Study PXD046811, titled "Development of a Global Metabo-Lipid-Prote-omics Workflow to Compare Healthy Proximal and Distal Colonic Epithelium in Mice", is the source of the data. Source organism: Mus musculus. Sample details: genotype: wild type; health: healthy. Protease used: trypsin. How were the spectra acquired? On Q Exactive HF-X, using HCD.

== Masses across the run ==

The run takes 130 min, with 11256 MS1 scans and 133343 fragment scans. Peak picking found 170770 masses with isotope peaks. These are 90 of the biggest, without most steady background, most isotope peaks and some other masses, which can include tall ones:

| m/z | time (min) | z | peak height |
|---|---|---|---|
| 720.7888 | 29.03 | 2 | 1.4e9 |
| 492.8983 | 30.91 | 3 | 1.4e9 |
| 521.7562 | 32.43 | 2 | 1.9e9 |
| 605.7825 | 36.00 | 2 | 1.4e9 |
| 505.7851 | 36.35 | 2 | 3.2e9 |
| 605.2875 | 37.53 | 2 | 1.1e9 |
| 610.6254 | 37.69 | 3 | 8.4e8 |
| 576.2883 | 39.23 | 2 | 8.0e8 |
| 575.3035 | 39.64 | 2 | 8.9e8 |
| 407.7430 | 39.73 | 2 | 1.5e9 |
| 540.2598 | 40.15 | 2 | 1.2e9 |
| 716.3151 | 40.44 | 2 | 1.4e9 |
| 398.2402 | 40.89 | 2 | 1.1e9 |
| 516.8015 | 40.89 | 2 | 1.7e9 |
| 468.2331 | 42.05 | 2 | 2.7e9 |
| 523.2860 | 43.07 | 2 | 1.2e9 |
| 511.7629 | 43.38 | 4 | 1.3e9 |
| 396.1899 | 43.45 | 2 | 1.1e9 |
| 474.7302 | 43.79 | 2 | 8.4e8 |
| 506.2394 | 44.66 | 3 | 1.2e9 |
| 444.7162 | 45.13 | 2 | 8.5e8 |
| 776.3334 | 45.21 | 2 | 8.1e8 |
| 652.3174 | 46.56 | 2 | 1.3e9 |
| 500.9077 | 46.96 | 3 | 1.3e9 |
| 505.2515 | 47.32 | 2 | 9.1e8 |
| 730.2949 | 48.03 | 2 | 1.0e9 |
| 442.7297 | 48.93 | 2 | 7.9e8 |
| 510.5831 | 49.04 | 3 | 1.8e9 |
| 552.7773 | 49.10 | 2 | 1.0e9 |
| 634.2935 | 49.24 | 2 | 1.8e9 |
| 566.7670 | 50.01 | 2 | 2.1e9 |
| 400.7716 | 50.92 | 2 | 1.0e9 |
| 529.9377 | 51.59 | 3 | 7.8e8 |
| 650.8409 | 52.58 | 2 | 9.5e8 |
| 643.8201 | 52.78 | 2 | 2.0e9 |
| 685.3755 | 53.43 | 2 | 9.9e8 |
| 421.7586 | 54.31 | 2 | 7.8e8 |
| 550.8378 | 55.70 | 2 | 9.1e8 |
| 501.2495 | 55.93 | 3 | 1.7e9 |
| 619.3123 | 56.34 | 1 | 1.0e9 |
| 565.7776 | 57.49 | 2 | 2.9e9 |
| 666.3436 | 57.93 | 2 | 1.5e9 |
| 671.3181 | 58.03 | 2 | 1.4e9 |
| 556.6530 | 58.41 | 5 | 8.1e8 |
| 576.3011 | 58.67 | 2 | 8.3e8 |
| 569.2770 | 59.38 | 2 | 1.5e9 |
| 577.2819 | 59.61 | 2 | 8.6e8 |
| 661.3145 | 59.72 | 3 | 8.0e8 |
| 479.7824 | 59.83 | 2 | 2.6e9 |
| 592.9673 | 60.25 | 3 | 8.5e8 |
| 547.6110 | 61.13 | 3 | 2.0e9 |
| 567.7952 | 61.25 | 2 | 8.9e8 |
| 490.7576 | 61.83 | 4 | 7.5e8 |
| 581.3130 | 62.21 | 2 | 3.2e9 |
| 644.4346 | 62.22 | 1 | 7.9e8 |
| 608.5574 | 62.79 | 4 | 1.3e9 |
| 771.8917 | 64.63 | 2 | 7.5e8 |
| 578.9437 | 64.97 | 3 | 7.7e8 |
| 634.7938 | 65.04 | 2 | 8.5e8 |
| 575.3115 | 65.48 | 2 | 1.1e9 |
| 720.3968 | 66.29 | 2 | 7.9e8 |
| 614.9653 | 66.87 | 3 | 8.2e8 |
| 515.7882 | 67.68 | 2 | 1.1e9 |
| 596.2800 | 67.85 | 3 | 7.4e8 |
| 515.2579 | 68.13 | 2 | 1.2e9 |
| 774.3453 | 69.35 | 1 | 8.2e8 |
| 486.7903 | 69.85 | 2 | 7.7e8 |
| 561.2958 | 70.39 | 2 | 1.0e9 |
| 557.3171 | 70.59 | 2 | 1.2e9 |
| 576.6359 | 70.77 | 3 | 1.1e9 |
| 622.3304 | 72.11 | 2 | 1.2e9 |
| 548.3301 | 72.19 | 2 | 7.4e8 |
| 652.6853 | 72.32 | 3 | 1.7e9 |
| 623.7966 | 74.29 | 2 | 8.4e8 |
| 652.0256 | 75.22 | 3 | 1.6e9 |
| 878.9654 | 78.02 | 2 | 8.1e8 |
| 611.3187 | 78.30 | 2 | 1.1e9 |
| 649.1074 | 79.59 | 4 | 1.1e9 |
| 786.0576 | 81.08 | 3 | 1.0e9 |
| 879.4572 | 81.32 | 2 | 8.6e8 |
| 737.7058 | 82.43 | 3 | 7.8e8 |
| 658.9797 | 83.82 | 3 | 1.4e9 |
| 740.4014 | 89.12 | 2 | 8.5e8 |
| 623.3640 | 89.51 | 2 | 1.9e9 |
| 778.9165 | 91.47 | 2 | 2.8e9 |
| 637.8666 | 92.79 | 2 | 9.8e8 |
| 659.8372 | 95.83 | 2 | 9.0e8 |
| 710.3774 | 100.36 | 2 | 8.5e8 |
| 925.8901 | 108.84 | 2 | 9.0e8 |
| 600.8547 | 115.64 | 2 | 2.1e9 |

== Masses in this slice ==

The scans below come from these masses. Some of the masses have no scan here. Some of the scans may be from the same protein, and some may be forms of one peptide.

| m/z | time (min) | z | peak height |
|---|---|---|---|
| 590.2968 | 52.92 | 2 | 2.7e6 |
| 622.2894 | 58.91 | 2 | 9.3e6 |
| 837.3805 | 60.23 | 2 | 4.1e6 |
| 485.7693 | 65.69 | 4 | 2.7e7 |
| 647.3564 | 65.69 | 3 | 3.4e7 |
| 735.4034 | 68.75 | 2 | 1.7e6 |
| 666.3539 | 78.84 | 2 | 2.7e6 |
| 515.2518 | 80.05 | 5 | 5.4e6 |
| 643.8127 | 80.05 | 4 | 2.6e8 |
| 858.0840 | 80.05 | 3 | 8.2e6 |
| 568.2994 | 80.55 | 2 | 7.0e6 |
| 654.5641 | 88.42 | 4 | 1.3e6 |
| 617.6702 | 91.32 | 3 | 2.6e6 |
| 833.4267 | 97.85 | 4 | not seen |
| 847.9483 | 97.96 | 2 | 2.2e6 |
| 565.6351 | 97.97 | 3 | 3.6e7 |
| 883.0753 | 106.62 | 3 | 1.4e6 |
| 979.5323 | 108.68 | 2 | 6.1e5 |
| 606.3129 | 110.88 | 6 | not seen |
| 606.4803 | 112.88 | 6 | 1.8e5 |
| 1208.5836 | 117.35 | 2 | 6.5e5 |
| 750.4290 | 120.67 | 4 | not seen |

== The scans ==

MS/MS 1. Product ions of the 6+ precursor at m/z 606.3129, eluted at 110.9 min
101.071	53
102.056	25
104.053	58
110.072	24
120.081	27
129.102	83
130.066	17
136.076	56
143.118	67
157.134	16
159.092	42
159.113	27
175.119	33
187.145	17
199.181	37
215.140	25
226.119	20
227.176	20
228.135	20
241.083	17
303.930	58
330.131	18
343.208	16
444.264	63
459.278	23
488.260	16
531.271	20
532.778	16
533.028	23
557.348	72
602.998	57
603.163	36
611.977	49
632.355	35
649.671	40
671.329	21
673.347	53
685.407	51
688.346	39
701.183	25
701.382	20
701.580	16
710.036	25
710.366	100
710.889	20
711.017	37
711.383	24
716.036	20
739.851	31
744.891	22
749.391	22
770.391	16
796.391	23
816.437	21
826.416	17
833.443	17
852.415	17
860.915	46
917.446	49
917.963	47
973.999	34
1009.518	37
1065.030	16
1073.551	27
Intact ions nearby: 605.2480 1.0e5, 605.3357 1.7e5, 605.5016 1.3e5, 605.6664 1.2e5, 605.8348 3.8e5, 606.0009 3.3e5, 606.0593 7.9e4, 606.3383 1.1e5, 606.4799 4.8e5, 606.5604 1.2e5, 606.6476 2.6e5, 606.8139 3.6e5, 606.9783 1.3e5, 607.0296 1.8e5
Proposed sequence: KMALIQMGSVEEAVQALIELHNHDLGENHHLR [90%]
Peaks accounted for:
imm. Q 101.07
imm. E 102.06
imm. M 104.05
imm. H 110.07
y1 175.12
int EEA 330.13
b6^2 343.21
b4 444.26
y8^2 488.26
y13^3 531.27
b5 557.35
y15^3 611.98
y16^3 649.67
y11^2 671.33
y17^3 673.35
b6 685.41
y18^3 716.04
y12^2 739.85
y13^2 796.39
b7 816.44
y14-17^2 852.42
y14^2 860.92
y15^2 917.45
y16^2 974.00
y17^2 1009.52
y18-17^2 1065.03
y18^2 1073.55

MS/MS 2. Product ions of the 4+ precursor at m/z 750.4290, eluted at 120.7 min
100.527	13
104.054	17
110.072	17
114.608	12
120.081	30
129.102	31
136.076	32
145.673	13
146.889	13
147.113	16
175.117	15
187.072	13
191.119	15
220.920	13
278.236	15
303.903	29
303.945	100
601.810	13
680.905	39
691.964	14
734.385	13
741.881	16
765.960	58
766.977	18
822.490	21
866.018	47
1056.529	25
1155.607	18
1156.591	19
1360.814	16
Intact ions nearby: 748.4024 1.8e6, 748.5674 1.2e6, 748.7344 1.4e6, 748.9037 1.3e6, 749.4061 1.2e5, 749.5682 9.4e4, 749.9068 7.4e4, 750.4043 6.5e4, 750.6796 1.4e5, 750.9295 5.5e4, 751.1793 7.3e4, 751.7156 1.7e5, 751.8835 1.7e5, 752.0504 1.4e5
Proposed sequence: KLPSDVTEGEVISLGLPFGKVTNLLMLK [90%]
Peaks accounted for:
imm. M 104.05
imm. F 120.08
y1-18 129.10
y1 147.11
int EG 187.07
y12^2 680.91
y14^2 765.96
y15^2 822.49
y16^2 866.02
b10 1056.53
b11 1155.61
y12 1360.81

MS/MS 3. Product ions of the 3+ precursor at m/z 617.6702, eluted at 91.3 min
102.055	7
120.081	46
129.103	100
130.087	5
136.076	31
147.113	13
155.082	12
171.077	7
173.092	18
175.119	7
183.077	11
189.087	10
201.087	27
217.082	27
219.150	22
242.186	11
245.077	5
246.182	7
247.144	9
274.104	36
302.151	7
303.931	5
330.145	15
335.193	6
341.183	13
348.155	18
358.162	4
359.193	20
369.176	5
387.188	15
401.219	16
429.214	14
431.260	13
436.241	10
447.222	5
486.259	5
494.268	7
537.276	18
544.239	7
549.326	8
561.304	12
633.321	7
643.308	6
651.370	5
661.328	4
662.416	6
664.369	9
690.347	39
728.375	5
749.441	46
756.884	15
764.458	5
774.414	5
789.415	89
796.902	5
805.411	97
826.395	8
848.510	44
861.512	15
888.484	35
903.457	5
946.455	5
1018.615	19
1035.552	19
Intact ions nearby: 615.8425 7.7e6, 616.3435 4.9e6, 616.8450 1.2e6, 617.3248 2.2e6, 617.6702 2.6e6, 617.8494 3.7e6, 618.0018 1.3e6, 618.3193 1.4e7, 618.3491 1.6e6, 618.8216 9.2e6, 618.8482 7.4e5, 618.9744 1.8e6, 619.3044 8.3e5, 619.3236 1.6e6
Proposed sequence: LKPGYLEATVDWFRR [90%]
Peaks accounted for:
imm. E 102.06
imm. F 120.08
imm. Y 136.08
y1 175.12
b2 242.19
y13^3 537.28
y4 664.37
y11^2 728.38
y12^2 756.88
y13-17^2 796.90
y13^2 805.41
Probably mixed in: TDGLVSLLTTSK, charge 2, m/z 617.85; its peaks: y1 147.11, b2 217.08, b3 274.10, y3 335.19, b4 387.19, y4 436.24, b5 486.26, y5 549.33, y7 749.44, y8 848.51, y10 1018.62

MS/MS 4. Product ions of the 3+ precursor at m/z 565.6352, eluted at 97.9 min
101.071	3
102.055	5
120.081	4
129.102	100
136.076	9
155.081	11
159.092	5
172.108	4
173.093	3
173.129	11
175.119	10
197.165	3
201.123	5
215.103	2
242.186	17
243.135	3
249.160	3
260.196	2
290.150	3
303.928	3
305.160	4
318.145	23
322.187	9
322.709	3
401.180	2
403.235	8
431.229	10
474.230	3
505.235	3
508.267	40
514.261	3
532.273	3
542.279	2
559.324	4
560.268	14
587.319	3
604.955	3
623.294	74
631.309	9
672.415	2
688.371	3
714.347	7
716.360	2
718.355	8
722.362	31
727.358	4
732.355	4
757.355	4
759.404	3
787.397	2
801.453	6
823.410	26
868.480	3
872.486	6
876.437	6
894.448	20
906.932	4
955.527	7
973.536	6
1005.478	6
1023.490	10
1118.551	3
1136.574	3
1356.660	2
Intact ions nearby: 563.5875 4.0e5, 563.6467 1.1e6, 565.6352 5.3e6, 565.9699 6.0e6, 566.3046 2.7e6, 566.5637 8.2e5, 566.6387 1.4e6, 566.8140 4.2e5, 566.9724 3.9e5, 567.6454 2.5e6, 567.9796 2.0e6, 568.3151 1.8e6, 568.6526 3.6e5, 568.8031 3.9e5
Against scan 3, this peptide measures about 156.10 Da lighter. Recurring here: scan 3's b2 and y1. Moved by the same mass, divided by the ion's charge: that scan's y4 to 508.27 (y3 here), y13^2 to 727.36 (y12^2 here).
Proposed sequence: LKPGYLEATVDWFR [99%]
Peaks accounted for:
imm. E 102.06
imm. F 120.08
imm. Y 136.08
int PG 155.08
imm. W 159.09
int AT 173.09
int TV-28 173.13
y1 175.12
int TV 201.12
int VD 215.10
b2 242.19
int LE 243.14
y2-17 305.16
int PGY 318.15
y2 322.19
int VDW 401.18
int PGYL 431.23
y3 508.27
b5 559.32
int PGYLE 560.27
y4 623.29
int PGYLEA 631.31
b6 672.42
y12-18^2 718.36
y5 722.36
y12^2 727.36
b7 801.45
y6 823.41
b8 872.49
y7-18 876.44
y7 894.45
b9-18 955.53
b9 973.54
y8-18 1005.48
y8 1023.49
y9 1136.57
y11 1356.66

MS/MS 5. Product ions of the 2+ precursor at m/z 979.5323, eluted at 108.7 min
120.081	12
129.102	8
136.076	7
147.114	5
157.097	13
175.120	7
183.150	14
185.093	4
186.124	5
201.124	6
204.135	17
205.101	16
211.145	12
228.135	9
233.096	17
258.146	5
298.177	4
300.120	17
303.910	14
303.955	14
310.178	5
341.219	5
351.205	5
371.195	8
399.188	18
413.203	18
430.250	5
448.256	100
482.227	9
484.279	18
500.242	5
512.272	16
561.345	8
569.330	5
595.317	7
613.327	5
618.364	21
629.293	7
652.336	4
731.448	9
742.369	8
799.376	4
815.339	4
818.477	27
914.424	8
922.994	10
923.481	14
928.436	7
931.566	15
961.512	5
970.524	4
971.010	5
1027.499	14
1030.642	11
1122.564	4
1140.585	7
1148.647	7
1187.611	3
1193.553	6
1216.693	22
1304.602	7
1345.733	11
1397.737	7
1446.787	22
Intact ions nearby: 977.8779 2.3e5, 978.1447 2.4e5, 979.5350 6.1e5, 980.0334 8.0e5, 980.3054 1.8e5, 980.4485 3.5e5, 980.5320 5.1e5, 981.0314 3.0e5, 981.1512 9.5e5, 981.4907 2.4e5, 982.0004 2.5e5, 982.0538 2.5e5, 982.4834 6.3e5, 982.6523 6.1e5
Proposed sequence: LPSDVTEGEVISLGLPFGK [99%]
Peaks accounted for:
imm. F 120.08
y1-18 129.10
y1 147.11
int PS-28 157.10
a2 183.15
int PS 185.09
y2-18 186.12
int VT 201.12
y2 204.14
b2 211.15
int SLG 258.15
b3 298.18
int PSD 300.12
y3 351.21
int PSDV 399.19
b4 413.20
y4-18 430.25
y4 448.26
a5 484.28
b5 512.27
y5 561.35
b6-18 595.32
b6 613.33
y6 618.36
y7 731.45
b7 742.37
b8 799.38
y8 818.48
y18^2 922.99
b9 928.44
y9 931.57
parent-18^2 970.52
parent-17^2 971.01
b10 1027.50
y10 1030.64
b11-18 1122.56
b11 1140.59
y12 1216.69
y13 1345.73
b14 1397.74
y14 1446.79

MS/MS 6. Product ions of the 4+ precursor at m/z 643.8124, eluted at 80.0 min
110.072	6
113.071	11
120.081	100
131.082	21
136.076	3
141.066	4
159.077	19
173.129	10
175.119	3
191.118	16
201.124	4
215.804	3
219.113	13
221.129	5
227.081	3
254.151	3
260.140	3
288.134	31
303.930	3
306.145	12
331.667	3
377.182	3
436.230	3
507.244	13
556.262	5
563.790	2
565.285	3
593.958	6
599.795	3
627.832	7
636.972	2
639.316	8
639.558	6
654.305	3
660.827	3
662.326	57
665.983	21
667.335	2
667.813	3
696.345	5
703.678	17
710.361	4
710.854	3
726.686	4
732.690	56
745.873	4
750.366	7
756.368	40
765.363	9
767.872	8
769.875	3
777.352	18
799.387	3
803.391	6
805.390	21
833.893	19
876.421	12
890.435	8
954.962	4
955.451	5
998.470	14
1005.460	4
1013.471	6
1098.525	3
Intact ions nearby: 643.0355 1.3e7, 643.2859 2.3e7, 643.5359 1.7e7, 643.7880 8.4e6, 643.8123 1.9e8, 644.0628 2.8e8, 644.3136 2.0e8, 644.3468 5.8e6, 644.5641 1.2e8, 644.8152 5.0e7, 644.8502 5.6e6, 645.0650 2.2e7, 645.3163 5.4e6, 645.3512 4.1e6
Proposed sequence: GTFASLSELHC[+57.0215]DKLHVDPENFR [99%]
Peaks accounted for:
imm. H 110.07
imm. F 120.08
a2 131.08
b2-18 141.07
b2 159.08
int SL-28 173.13
y1 175.12
int FA-28 191.12
int SL 201.12
int FA 219.11
b3-18 288.13
b3 306.15
y5^2 331.67
b4 377.18
y3 436.23
y8^2 507.24
y13^3 556.26
y9^2 563.79
y14^3 593.96
y10^2 627.83
y15^3 636.97
parent-17^4 639.56
y5 662.33
y16^3 665.98
y17^3 703.68
y18^3 732.69
y19^3 756.37
y12^2 765.36
y6 777.35
y20^3 805.39
y13^2 833.89
y7 876.42
y14^2 890.44
y15^2 954.96
y16^2 998.47
y8 1013.47
y18^2 1098.53

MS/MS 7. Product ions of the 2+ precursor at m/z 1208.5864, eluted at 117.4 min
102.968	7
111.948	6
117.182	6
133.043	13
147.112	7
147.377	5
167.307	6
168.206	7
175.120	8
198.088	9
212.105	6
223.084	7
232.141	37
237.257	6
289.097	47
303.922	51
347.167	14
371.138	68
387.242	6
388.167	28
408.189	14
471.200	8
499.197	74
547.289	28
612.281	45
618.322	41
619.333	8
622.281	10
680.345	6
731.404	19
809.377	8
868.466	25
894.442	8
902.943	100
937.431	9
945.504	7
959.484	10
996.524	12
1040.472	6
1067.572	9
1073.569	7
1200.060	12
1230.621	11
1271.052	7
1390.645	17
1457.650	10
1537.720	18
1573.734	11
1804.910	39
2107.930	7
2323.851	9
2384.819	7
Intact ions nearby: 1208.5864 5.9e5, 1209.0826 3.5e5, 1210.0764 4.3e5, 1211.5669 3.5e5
Proposed sequence: [-17.0265]-QVC[+57.0215]QLPGLFC[+57.0215]YAQHIASIDGR [99%]
Peaks accounted for:
imm. C(cam) 133.04
y1 175.12
y2 232.14
int C[+57.0215]Q 289.10
y3 347.17
b3 371.14
int VC[+57.0215]Q 388.17
a4 471.20
b4 499.20
y5 547.29
b5 612.28
y6 618.32
y7 731.40
y8 868.47
y16-17^2 894.44
y16^2 902.94
y17^2 959.48
y9 996.52
y10 1067.57
parent-17^2 1200.06
y11 1230.62
y12 1390.65
y13 1537.72

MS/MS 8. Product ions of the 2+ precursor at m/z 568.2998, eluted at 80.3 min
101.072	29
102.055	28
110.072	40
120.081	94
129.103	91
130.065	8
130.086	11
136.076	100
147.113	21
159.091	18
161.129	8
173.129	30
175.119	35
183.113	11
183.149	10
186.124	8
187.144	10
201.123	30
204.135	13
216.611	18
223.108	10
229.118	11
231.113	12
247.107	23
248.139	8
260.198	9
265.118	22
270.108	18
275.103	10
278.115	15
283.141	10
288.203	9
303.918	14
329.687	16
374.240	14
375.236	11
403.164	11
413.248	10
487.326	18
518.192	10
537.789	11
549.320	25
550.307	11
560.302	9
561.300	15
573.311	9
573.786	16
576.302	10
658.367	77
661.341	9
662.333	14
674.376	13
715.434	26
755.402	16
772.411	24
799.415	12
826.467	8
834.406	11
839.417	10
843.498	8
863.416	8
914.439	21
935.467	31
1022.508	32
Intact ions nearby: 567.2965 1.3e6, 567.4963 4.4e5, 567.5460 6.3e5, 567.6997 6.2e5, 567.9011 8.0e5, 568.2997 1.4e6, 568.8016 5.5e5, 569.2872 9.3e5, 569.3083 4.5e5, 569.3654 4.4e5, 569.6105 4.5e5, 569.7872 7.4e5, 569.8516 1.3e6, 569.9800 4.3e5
Proposed sequence: ISYNPWSLR [99%]
Peaks accounted for:
imm. Y 136.08
imm. W 159.09
a2 173.13
y1 175.12
b2-18 183.11
b2 201.12
y2 288.20
y5^2 329.69
y3 375.24
y5 658.37
y6 772.41
y7 935.47
y8 1022.51

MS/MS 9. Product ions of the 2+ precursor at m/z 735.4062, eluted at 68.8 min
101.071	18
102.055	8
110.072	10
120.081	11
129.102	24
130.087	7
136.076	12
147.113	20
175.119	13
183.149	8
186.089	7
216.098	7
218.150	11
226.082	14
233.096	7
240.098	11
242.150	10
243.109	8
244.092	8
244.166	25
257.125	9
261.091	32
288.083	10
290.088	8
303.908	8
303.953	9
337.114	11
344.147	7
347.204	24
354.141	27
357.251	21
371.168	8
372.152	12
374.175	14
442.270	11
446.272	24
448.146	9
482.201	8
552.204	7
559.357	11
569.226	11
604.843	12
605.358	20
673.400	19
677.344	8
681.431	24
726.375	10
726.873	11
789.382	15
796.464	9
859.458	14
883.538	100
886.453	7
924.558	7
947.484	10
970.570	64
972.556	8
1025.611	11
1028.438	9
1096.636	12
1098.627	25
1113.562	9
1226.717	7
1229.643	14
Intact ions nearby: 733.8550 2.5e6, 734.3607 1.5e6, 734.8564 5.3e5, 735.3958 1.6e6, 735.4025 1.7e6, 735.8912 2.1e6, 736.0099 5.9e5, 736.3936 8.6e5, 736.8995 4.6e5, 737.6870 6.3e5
Proposed sequence: MEIATKDPLNPIK [99%]
Peaks accounted for:
imm. E 102.06
y1-18 129.10
y1-17 130.09
y1 147.11
a2 233.10
b2 261.09
y3 357.25
b3 374.18
y6 681.43
b7 789.38
y7 796.46
y8 924.56
y10 1096.64
b10 1113.56
Probably mixed in: ENQQSPINIVTAR, charge 2, m/z 735.39; its peaks: y1 175.12, b2 244.09, y3 347.20, b3 372.15, y4 446.27, y5 559.36, y6 673.40, y8 883.54, y9 970.57, y10 1098.63

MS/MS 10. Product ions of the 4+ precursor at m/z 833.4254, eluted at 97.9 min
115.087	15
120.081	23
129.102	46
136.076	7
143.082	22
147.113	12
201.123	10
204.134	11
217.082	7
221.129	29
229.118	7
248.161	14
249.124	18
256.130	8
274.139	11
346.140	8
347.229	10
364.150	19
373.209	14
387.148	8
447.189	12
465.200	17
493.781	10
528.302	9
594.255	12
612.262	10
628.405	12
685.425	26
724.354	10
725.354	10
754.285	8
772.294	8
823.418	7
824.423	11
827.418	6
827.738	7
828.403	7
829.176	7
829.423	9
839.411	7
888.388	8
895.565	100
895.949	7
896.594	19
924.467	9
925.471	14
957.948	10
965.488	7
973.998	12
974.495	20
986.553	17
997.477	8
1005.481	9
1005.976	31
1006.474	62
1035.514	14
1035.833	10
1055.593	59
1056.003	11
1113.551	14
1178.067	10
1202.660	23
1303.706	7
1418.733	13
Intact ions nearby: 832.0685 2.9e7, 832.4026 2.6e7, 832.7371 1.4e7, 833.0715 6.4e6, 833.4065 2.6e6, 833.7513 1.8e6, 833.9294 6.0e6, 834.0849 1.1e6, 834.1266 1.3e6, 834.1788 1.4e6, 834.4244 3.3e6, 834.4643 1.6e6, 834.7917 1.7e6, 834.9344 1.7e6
Proposed sequence: KVITAFNDGLNHLDSLKGTFASLSELHC[+57.0215]DK [60%]
Peaks accounted for:
imm. F 120.08
y1-18 129.10
y1 147.11
parent-17^4 829.18
parent-17^4 iso1 829.42
y7 888.39
y27^3 997.48

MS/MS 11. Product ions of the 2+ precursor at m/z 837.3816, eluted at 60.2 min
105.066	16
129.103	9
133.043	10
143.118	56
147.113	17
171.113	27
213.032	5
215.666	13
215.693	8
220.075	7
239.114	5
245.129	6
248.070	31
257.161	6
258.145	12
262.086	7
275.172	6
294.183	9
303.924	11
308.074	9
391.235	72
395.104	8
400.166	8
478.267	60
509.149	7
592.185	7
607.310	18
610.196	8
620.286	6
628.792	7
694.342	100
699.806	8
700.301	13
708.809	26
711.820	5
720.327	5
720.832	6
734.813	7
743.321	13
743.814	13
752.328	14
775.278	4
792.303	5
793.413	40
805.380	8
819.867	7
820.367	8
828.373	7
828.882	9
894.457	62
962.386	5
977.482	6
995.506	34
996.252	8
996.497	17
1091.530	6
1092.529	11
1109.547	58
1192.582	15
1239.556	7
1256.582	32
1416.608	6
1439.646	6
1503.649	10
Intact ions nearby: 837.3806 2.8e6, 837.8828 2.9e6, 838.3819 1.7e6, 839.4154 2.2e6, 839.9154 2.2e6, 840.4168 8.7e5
Proposed sequence: GISC[+57.0215]M[+15.9949]NTTVSESPFK [99%]
Peaks accounted for:
y1-18 129.10
imm. C(cam) 133.04
a2 143.12
y1 147.11
b2 171.11
int SC[+57.0215]-28 220.08
int PF 245.13
int SC[+57.0215] 248.07
b3 258.15
int M[+15.9949]N 262.09
y2 294.18
int C[+57.0215]M[+15.9949] 308.07
y3 391.24
int SC[+57.0215]M[+15.9949] 395.10
b4-18 400.17
y4 478.27
int SC[+57.0215]M[+15.9949]N 509.15
y5 607.31
y11-17^2 620.29
y11^2 628.79
y6 694.34
y12-18^2 699.81
y12-17^2 700.30
y12^2 708.81
y13-64^2 720.33
y13-64^2 iso1 720.83
y13-18^2 743.32
y13-17^2 743.81
y13^2 752.33
y7 793.41
parent-64^2 805.38
parent-18^2 828.37
parent-18^2 iso1 828.88
y8 894.46
y9 995.51
y10-18 1091.53
y10-17 1092.53
y10 1109.55
y11-64 1192.58
y11-17 1239.56
y11 1256.58
y12 1416.61
y13-64 1439.65
y13 1503.65

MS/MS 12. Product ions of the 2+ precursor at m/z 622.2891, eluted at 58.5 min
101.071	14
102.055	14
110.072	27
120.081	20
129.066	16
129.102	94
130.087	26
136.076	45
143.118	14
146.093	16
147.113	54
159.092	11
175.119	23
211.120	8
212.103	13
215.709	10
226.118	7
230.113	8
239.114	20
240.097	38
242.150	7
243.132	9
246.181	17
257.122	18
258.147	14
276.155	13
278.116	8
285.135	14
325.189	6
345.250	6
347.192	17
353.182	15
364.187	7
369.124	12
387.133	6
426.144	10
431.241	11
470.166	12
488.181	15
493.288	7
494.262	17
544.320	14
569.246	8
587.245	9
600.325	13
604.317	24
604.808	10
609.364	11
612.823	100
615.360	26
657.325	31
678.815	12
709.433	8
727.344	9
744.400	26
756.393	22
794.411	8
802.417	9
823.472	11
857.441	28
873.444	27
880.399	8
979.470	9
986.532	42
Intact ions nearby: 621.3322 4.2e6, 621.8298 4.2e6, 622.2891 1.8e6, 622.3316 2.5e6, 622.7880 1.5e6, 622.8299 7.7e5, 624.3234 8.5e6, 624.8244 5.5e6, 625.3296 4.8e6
Proposed sequence: C[+39.9949]DKTVYFAEK [70%]
Peaks accounted for:
imm. E 102.06
imm. F 120.08
y1-18 129.10
y1-17 130.09
imm. Y 136.08
y1 147.11
y2-18 258.15
y2 276.16
y3 347.19
int TVY 364.19
b3-18 369.12
b3 387.13
b4-18 470.17
b4 488.18
y4 494.26
b5 587.25
y5 657.33
y6 756.39
y7 857.44

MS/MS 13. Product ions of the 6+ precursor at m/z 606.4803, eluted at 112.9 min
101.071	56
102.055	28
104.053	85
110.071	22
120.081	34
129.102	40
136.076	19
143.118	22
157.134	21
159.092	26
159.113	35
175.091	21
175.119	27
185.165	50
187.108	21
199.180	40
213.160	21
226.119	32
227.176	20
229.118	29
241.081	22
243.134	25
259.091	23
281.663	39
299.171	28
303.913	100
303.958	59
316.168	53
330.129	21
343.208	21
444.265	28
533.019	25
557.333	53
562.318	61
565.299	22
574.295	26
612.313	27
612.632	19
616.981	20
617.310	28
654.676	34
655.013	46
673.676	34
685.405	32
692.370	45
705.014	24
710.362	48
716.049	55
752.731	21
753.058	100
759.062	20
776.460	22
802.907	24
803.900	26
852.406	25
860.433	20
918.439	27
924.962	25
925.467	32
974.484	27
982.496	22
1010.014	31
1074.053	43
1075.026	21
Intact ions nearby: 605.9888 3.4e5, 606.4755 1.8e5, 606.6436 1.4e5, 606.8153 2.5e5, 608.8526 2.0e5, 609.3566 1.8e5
Relative to scan 1, this peptide measures about 1.00 Da heavier. The peaks in common include scan 1's b4, b6, b6^2 and y1. Shifted by that mass, divided by the ion's charge: that scan's y15^3 to 612.31, y16^2 to 974.48, y17^2 to 1010.01, y17^3 to 673.68, y18^2 to 1074.05.
Proposed sequence: KMALIQMGSVEEAVQALIELHNHDLGEN[+0.9840]HHLR [65%]; KMALIQMGSVEEAVQALIELHN[+0.9840]HDLGENHHLR [20%]
Too few site-determining ions to place the modification firmly.
Peaks accounted for, taking the likeliest candidate:
imm. Q 101.07
imm. E 102.06
imm. M 104.05
imm. H 110.07
y1 175.12
y4^2 281.66
int AVQ 299.17
int MAL 316.17
int EEA 330.13
b6^2 343.21
b4 444.27
y4 562.32
y15^3 612.31
y17^3 673.68
b6 685.41
y14-18^2 852.41
y16^2 974.48
y17^2 1010.01
y18^2 1074.05

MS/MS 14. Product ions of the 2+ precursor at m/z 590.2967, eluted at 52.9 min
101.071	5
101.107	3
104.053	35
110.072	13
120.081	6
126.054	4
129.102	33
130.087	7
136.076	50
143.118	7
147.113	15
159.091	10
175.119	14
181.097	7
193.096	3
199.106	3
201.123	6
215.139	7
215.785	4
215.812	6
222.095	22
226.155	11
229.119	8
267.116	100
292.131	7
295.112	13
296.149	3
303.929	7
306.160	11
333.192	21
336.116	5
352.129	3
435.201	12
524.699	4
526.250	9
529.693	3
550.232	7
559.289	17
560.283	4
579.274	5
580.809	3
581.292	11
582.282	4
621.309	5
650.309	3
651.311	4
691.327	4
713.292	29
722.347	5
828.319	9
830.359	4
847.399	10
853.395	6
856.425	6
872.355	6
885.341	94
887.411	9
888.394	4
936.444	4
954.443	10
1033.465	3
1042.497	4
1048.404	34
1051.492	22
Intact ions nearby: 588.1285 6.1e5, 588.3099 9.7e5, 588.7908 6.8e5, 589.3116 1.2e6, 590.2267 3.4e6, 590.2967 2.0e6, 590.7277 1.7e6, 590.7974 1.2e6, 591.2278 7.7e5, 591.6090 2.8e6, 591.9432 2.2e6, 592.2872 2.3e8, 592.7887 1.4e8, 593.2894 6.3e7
Proposed sequence: KPTMYPEWK [99%]
Peaks accounted for:
a1 101.11
imm. M 104.05
y1-18 129.10
y1-17 130.09
imm. Y 136.08
y1 147.11
imm. W 159.09
b2 226.16
y2 333.19
y8^2 526.25
y4 559.29
parent-18^2 581.29
b5 621.31
y5 722.35
b7 847.40
y6 853.40
y7-18 936.44
y7 954.44
b8 1033.47
y8 1051.49
Probably mixed in: MYGDYDEMR, charge 2, m/z 590.23; its peaks: y1 175.12, b2 295.11, y2 306.16, y3 435.20, y4 550.23, y5 713.29, y6 828.32, y7 885.34, y8 1048.40

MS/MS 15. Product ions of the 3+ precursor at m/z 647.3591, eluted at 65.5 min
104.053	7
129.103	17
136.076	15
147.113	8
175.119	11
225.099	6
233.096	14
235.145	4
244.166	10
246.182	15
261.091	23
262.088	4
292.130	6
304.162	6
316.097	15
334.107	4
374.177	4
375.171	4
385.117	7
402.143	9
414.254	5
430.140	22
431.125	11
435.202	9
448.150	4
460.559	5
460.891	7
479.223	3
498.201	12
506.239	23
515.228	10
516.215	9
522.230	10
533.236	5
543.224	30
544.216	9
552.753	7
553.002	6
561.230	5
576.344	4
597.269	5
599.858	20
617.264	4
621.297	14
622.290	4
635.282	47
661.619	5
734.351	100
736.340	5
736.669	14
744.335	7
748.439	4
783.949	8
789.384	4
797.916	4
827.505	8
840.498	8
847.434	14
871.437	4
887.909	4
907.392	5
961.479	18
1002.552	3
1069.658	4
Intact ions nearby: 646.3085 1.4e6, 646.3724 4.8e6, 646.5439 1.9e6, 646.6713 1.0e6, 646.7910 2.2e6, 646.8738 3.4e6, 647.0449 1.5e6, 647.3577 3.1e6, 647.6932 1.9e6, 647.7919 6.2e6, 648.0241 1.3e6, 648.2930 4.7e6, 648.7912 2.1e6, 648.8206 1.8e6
Against scan 9, the neutral mass is about 470.26 Da heavier. Recurring here: scan 9's b2, b3, b7 and y1. Shifted by that mass: that scan's y3 to 827.51 (y7 here).
Proposed sequence: MEIATKDPLNPIKQDVK [90%]
Peaks accounted for:
imm. M 104.05
y1-18 129.10
y1 147.11
a2 233.10
y2 246.18
b2 261.09
b3 374.18
y7^2 414.25
y10^2 576.34
y13^2 748.44
y14^2 783.95
b7 789.38
y7 827.51
y15^2 840.50
Probably mixed in: EGM[+15.9949]NIVEAMER, charge 2, m/z 647.79; its peaks: y1 175.12, y2 304.16, b3 334.11, y3 435.20, b4 448.15, y4 506.24, y5 635.28, y6 734.35, y7 847.43, y8 961.48

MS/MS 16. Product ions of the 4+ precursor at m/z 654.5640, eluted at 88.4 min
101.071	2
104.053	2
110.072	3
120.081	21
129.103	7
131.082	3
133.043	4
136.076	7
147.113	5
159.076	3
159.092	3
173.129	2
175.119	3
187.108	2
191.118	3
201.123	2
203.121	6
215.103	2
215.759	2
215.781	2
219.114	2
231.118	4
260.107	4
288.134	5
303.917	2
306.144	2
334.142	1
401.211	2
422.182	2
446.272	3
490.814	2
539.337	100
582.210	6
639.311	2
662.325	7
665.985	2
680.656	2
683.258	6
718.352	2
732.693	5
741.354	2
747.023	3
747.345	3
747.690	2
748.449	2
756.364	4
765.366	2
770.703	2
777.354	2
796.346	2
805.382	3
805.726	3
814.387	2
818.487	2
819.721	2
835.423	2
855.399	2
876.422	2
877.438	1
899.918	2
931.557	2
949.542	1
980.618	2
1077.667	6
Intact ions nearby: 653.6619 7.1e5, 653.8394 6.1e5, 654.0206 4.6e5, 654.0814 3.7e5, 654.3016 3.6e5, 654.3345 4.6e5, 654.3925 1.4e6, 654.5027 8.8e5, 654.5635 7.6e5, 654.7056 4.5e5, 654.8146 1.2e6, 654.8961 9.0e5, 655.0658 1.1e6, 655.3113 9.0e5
Proposed sequence: GTFASLSELHC[+57.0215]DK[+43.0058]LHVDPENFR [30%]
Peaks accounted for:
imm. H 110.07
imm. F 120.08
a2 131.08
imm. C(cam) 133.04
b2 159.08
y1 175.12
b3-18 288.13
b3 306.14
y5 662.33
y18^3 747.02
b20^3 765.37
y19^3 770.70
y6 777.35
b21^3 814.39
y20^3 819.72
y13^2 855.40
y7 876.42

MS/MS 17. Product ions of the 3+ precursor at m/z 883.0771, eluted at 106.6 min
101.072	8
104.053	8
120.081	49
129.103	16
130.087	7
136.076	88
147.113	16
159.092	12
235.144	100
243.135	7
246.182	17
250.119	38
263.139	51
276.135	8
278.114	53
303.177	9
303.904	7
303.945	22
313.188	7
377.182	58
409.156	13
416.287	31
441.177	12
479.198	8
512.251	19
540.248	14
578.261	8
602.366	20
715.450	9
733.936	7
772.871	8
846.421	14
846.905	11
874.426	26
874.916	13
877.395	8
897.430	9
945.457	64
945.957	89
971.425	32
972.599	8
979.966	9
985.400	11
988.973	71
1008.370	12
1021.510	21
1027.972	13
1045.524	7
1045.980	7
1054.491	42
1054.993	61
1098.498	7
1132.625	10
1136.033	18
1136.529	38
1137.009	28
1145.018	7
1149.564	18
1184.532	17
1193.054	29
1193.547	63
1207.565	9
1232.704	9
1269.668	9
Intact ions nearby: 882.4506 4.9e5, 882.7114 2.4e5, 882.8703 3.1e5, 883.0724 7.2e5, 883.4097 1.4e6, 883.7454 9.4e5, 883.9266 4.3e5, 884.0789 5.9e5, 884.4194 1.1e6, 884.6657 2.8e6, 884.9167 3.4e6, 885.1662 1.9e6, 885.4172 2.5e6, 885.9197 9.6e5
Proposed sequence: VYNYMSPTFC[+57.0215]DHC[+57.0215]GSLLWGLVK [99%]
Peaks accounted for:
imm. M 104.05
imm. F 120.08
y1-18 129.10
y1-17 130.09
imm. Y 136.08
y1 147.11
imm. W 159.09
a2 235.14
y2 246.18
int YN-28 250.12
b2 263.14
int YN 278.11
b3 377.18
int NYM 409.16
y4 416.29
int YNY 441.18
int YMSP 479.20
a4 512.25
b4 540.25
y5 602.37
y6 715.45
y13^2 772.87
parent-17^3 877.40
y16^2 945.46
y16^2 iso1 945.96
y9 972.60
y17-18^2 979.97
y17^2 988.97
y18-17^2 1045.98
y18^2 1054.49
y18^2 iso1 1054.99
y10 1132.63
y19^2 1136.03
y19^2 iso1 1136.53
y20-17^2 1184.53
y20^2 1193.05
y20^2 iso1 1193.55
y11 1269.67

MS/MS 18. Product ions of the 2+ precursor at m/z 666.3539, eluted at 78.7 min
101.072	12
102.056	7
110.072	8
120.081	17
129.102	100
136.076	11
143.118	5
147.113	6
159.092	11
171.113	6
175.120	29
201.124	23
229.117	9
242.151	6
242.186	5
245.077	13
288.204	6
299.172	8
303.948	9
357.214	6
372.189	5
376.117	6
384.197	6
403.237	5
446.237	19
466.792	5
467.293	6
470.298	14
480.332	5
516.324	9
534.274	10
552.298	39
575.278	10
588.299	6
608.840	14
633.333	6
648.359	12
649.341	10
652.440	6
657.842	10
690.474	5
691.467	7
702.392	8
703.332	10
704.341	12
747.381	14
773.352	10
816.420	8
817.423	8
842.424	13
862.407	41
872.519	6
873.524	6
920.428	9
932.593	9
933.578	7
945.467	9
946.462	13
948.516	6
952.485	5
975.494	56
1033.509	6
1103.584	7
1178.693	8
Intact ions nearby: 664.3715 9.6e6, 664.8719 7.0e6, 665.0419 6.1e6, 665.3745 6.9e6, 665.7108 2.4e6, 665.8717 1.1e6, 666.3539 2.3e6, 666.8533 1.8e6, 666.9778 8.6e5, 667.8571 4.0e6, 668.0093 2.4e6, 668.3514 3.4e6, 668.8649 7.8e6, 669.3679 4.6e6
Proposed sequence: DLKLDNVMLDR [99%]
Peaks accounted for:
y1 175.12
a2 201.12
b2 229.12
b3 357.21
y3 403.24
b4 470.30
y4 534.27
y9^2 552.30
y10^2 608.84
y5 633.33
parent-17^2 657.84
y6 747.38
y7 862.41
y8 975.49
y9 1103.58

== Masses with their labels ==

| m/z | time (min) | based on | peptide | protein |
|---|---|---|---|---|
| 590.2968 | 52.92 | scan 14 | KPTMYPEWK | Prkcd |
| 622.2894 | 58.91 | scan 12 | C[+39.9949]DKTVYFAEK (uncertain) | Crip2, if the peptide is right |
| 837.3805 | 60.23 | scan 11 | GISC[+57.0215]M[+15.9949]NTTVSESPFK | Ppa1 |
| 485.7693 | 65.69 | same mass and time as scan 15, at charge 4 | MEIATKDPLNPIKQDVK | Ppa1 |
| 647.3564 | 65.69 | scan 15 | MEIATKDPLNPIKQDVK | Ppa1 |
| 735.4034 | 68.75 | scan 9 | MEIATKDPLNPIK | Ppa1 |
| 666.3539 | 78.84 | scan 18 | DLKLDNVMLDR | Prkcd |
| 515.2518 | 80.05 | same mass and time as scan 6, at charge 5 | GTFASLSELHC[+57.0215]DKLHVDPENFR | Hbb-bs (or a close relative) |
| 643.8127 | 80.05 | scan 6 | GTFASLSELHC[+57.0215]DKLHVDPENFR | Hbb-bs (or a close relative) |
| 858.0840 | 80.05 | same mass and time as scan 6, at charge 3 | GTFASLSELHC[+57.0215]DKLHVDPENFR | Hbb-bs (or a close relative) |
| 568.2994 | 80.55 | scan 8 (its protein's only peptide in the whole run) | ISYNPWSLR | Ip6k1 (rests on one peptide) |
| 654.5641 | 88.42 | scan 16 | GTFASLSELHC[+57.0215]DK[+43.0058]LHVDPENFR (only a guess) | Hbb-bs (or a close relative), if the peptide is right |
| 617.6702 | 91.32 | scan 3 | LKPGYLEATVDWFRR | Ppa1 |
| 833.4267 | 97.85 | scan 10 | KVITAFNDGLNHLDSLKGTFASLSELHC[+57.0215]DK (uncertain) | Hbb-bs, if the peptide is right |
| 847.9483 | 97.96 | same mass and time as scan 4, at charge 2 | LKPGYLEATVDWFR | Ppa1 |
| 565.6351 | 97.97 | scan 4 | LKPGYLEATVDWFR | Ppa1 |
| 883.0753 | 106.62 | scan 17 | VYNYMSPTFC[+57.0215]DHC[+57.0215]GSLLWGLVK | Prkcd |
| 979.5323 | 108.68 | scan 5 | LPSDVTEGEVISLGLPFGK | Ptbp1 |
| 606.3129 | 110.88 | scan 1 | KMALIQMGSVEEAVQALIELHNHDLGENHHLR | Ptbp1 |
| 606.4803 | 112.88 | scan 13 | KMALIQMGSVEEAVQALIELHNHDLGEN[+0.9840]HHLR (site uncertain) | Ptbp1 |
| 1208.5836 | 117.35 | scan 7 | [-17.0265]-QVC[+57.0215]QLPGLFC[+57.0215]YAQHIASIDGR | Mtch2 |
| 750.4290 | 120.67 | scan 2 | KLPSDVTEGEVISLGLPFGKVTNLLMLK | Ptbp1 |

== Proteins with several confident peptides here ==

- Scans 1, 2, 5 and 13: 3 peptides of Polypyrimidine tract-binding protein 1 (Ptbp1, P17225). These scans cover residues 64-91 and 516-547 of its 555 residues.
- Scans 3, 4, 9, 11 and 15: 5 peptides of Inorganic pyrophosphatase (Ppa1, Q9D819). These scans cover residues 58-74, 178-192 and 239-253 of its 289 residues.
- Scans 14, 17 and 18: 3 peptides of Protein kinase C delta type (Prkcd, P28867). These scans cover residues 48-56, 235-256 and 471-481 of its 674 residues.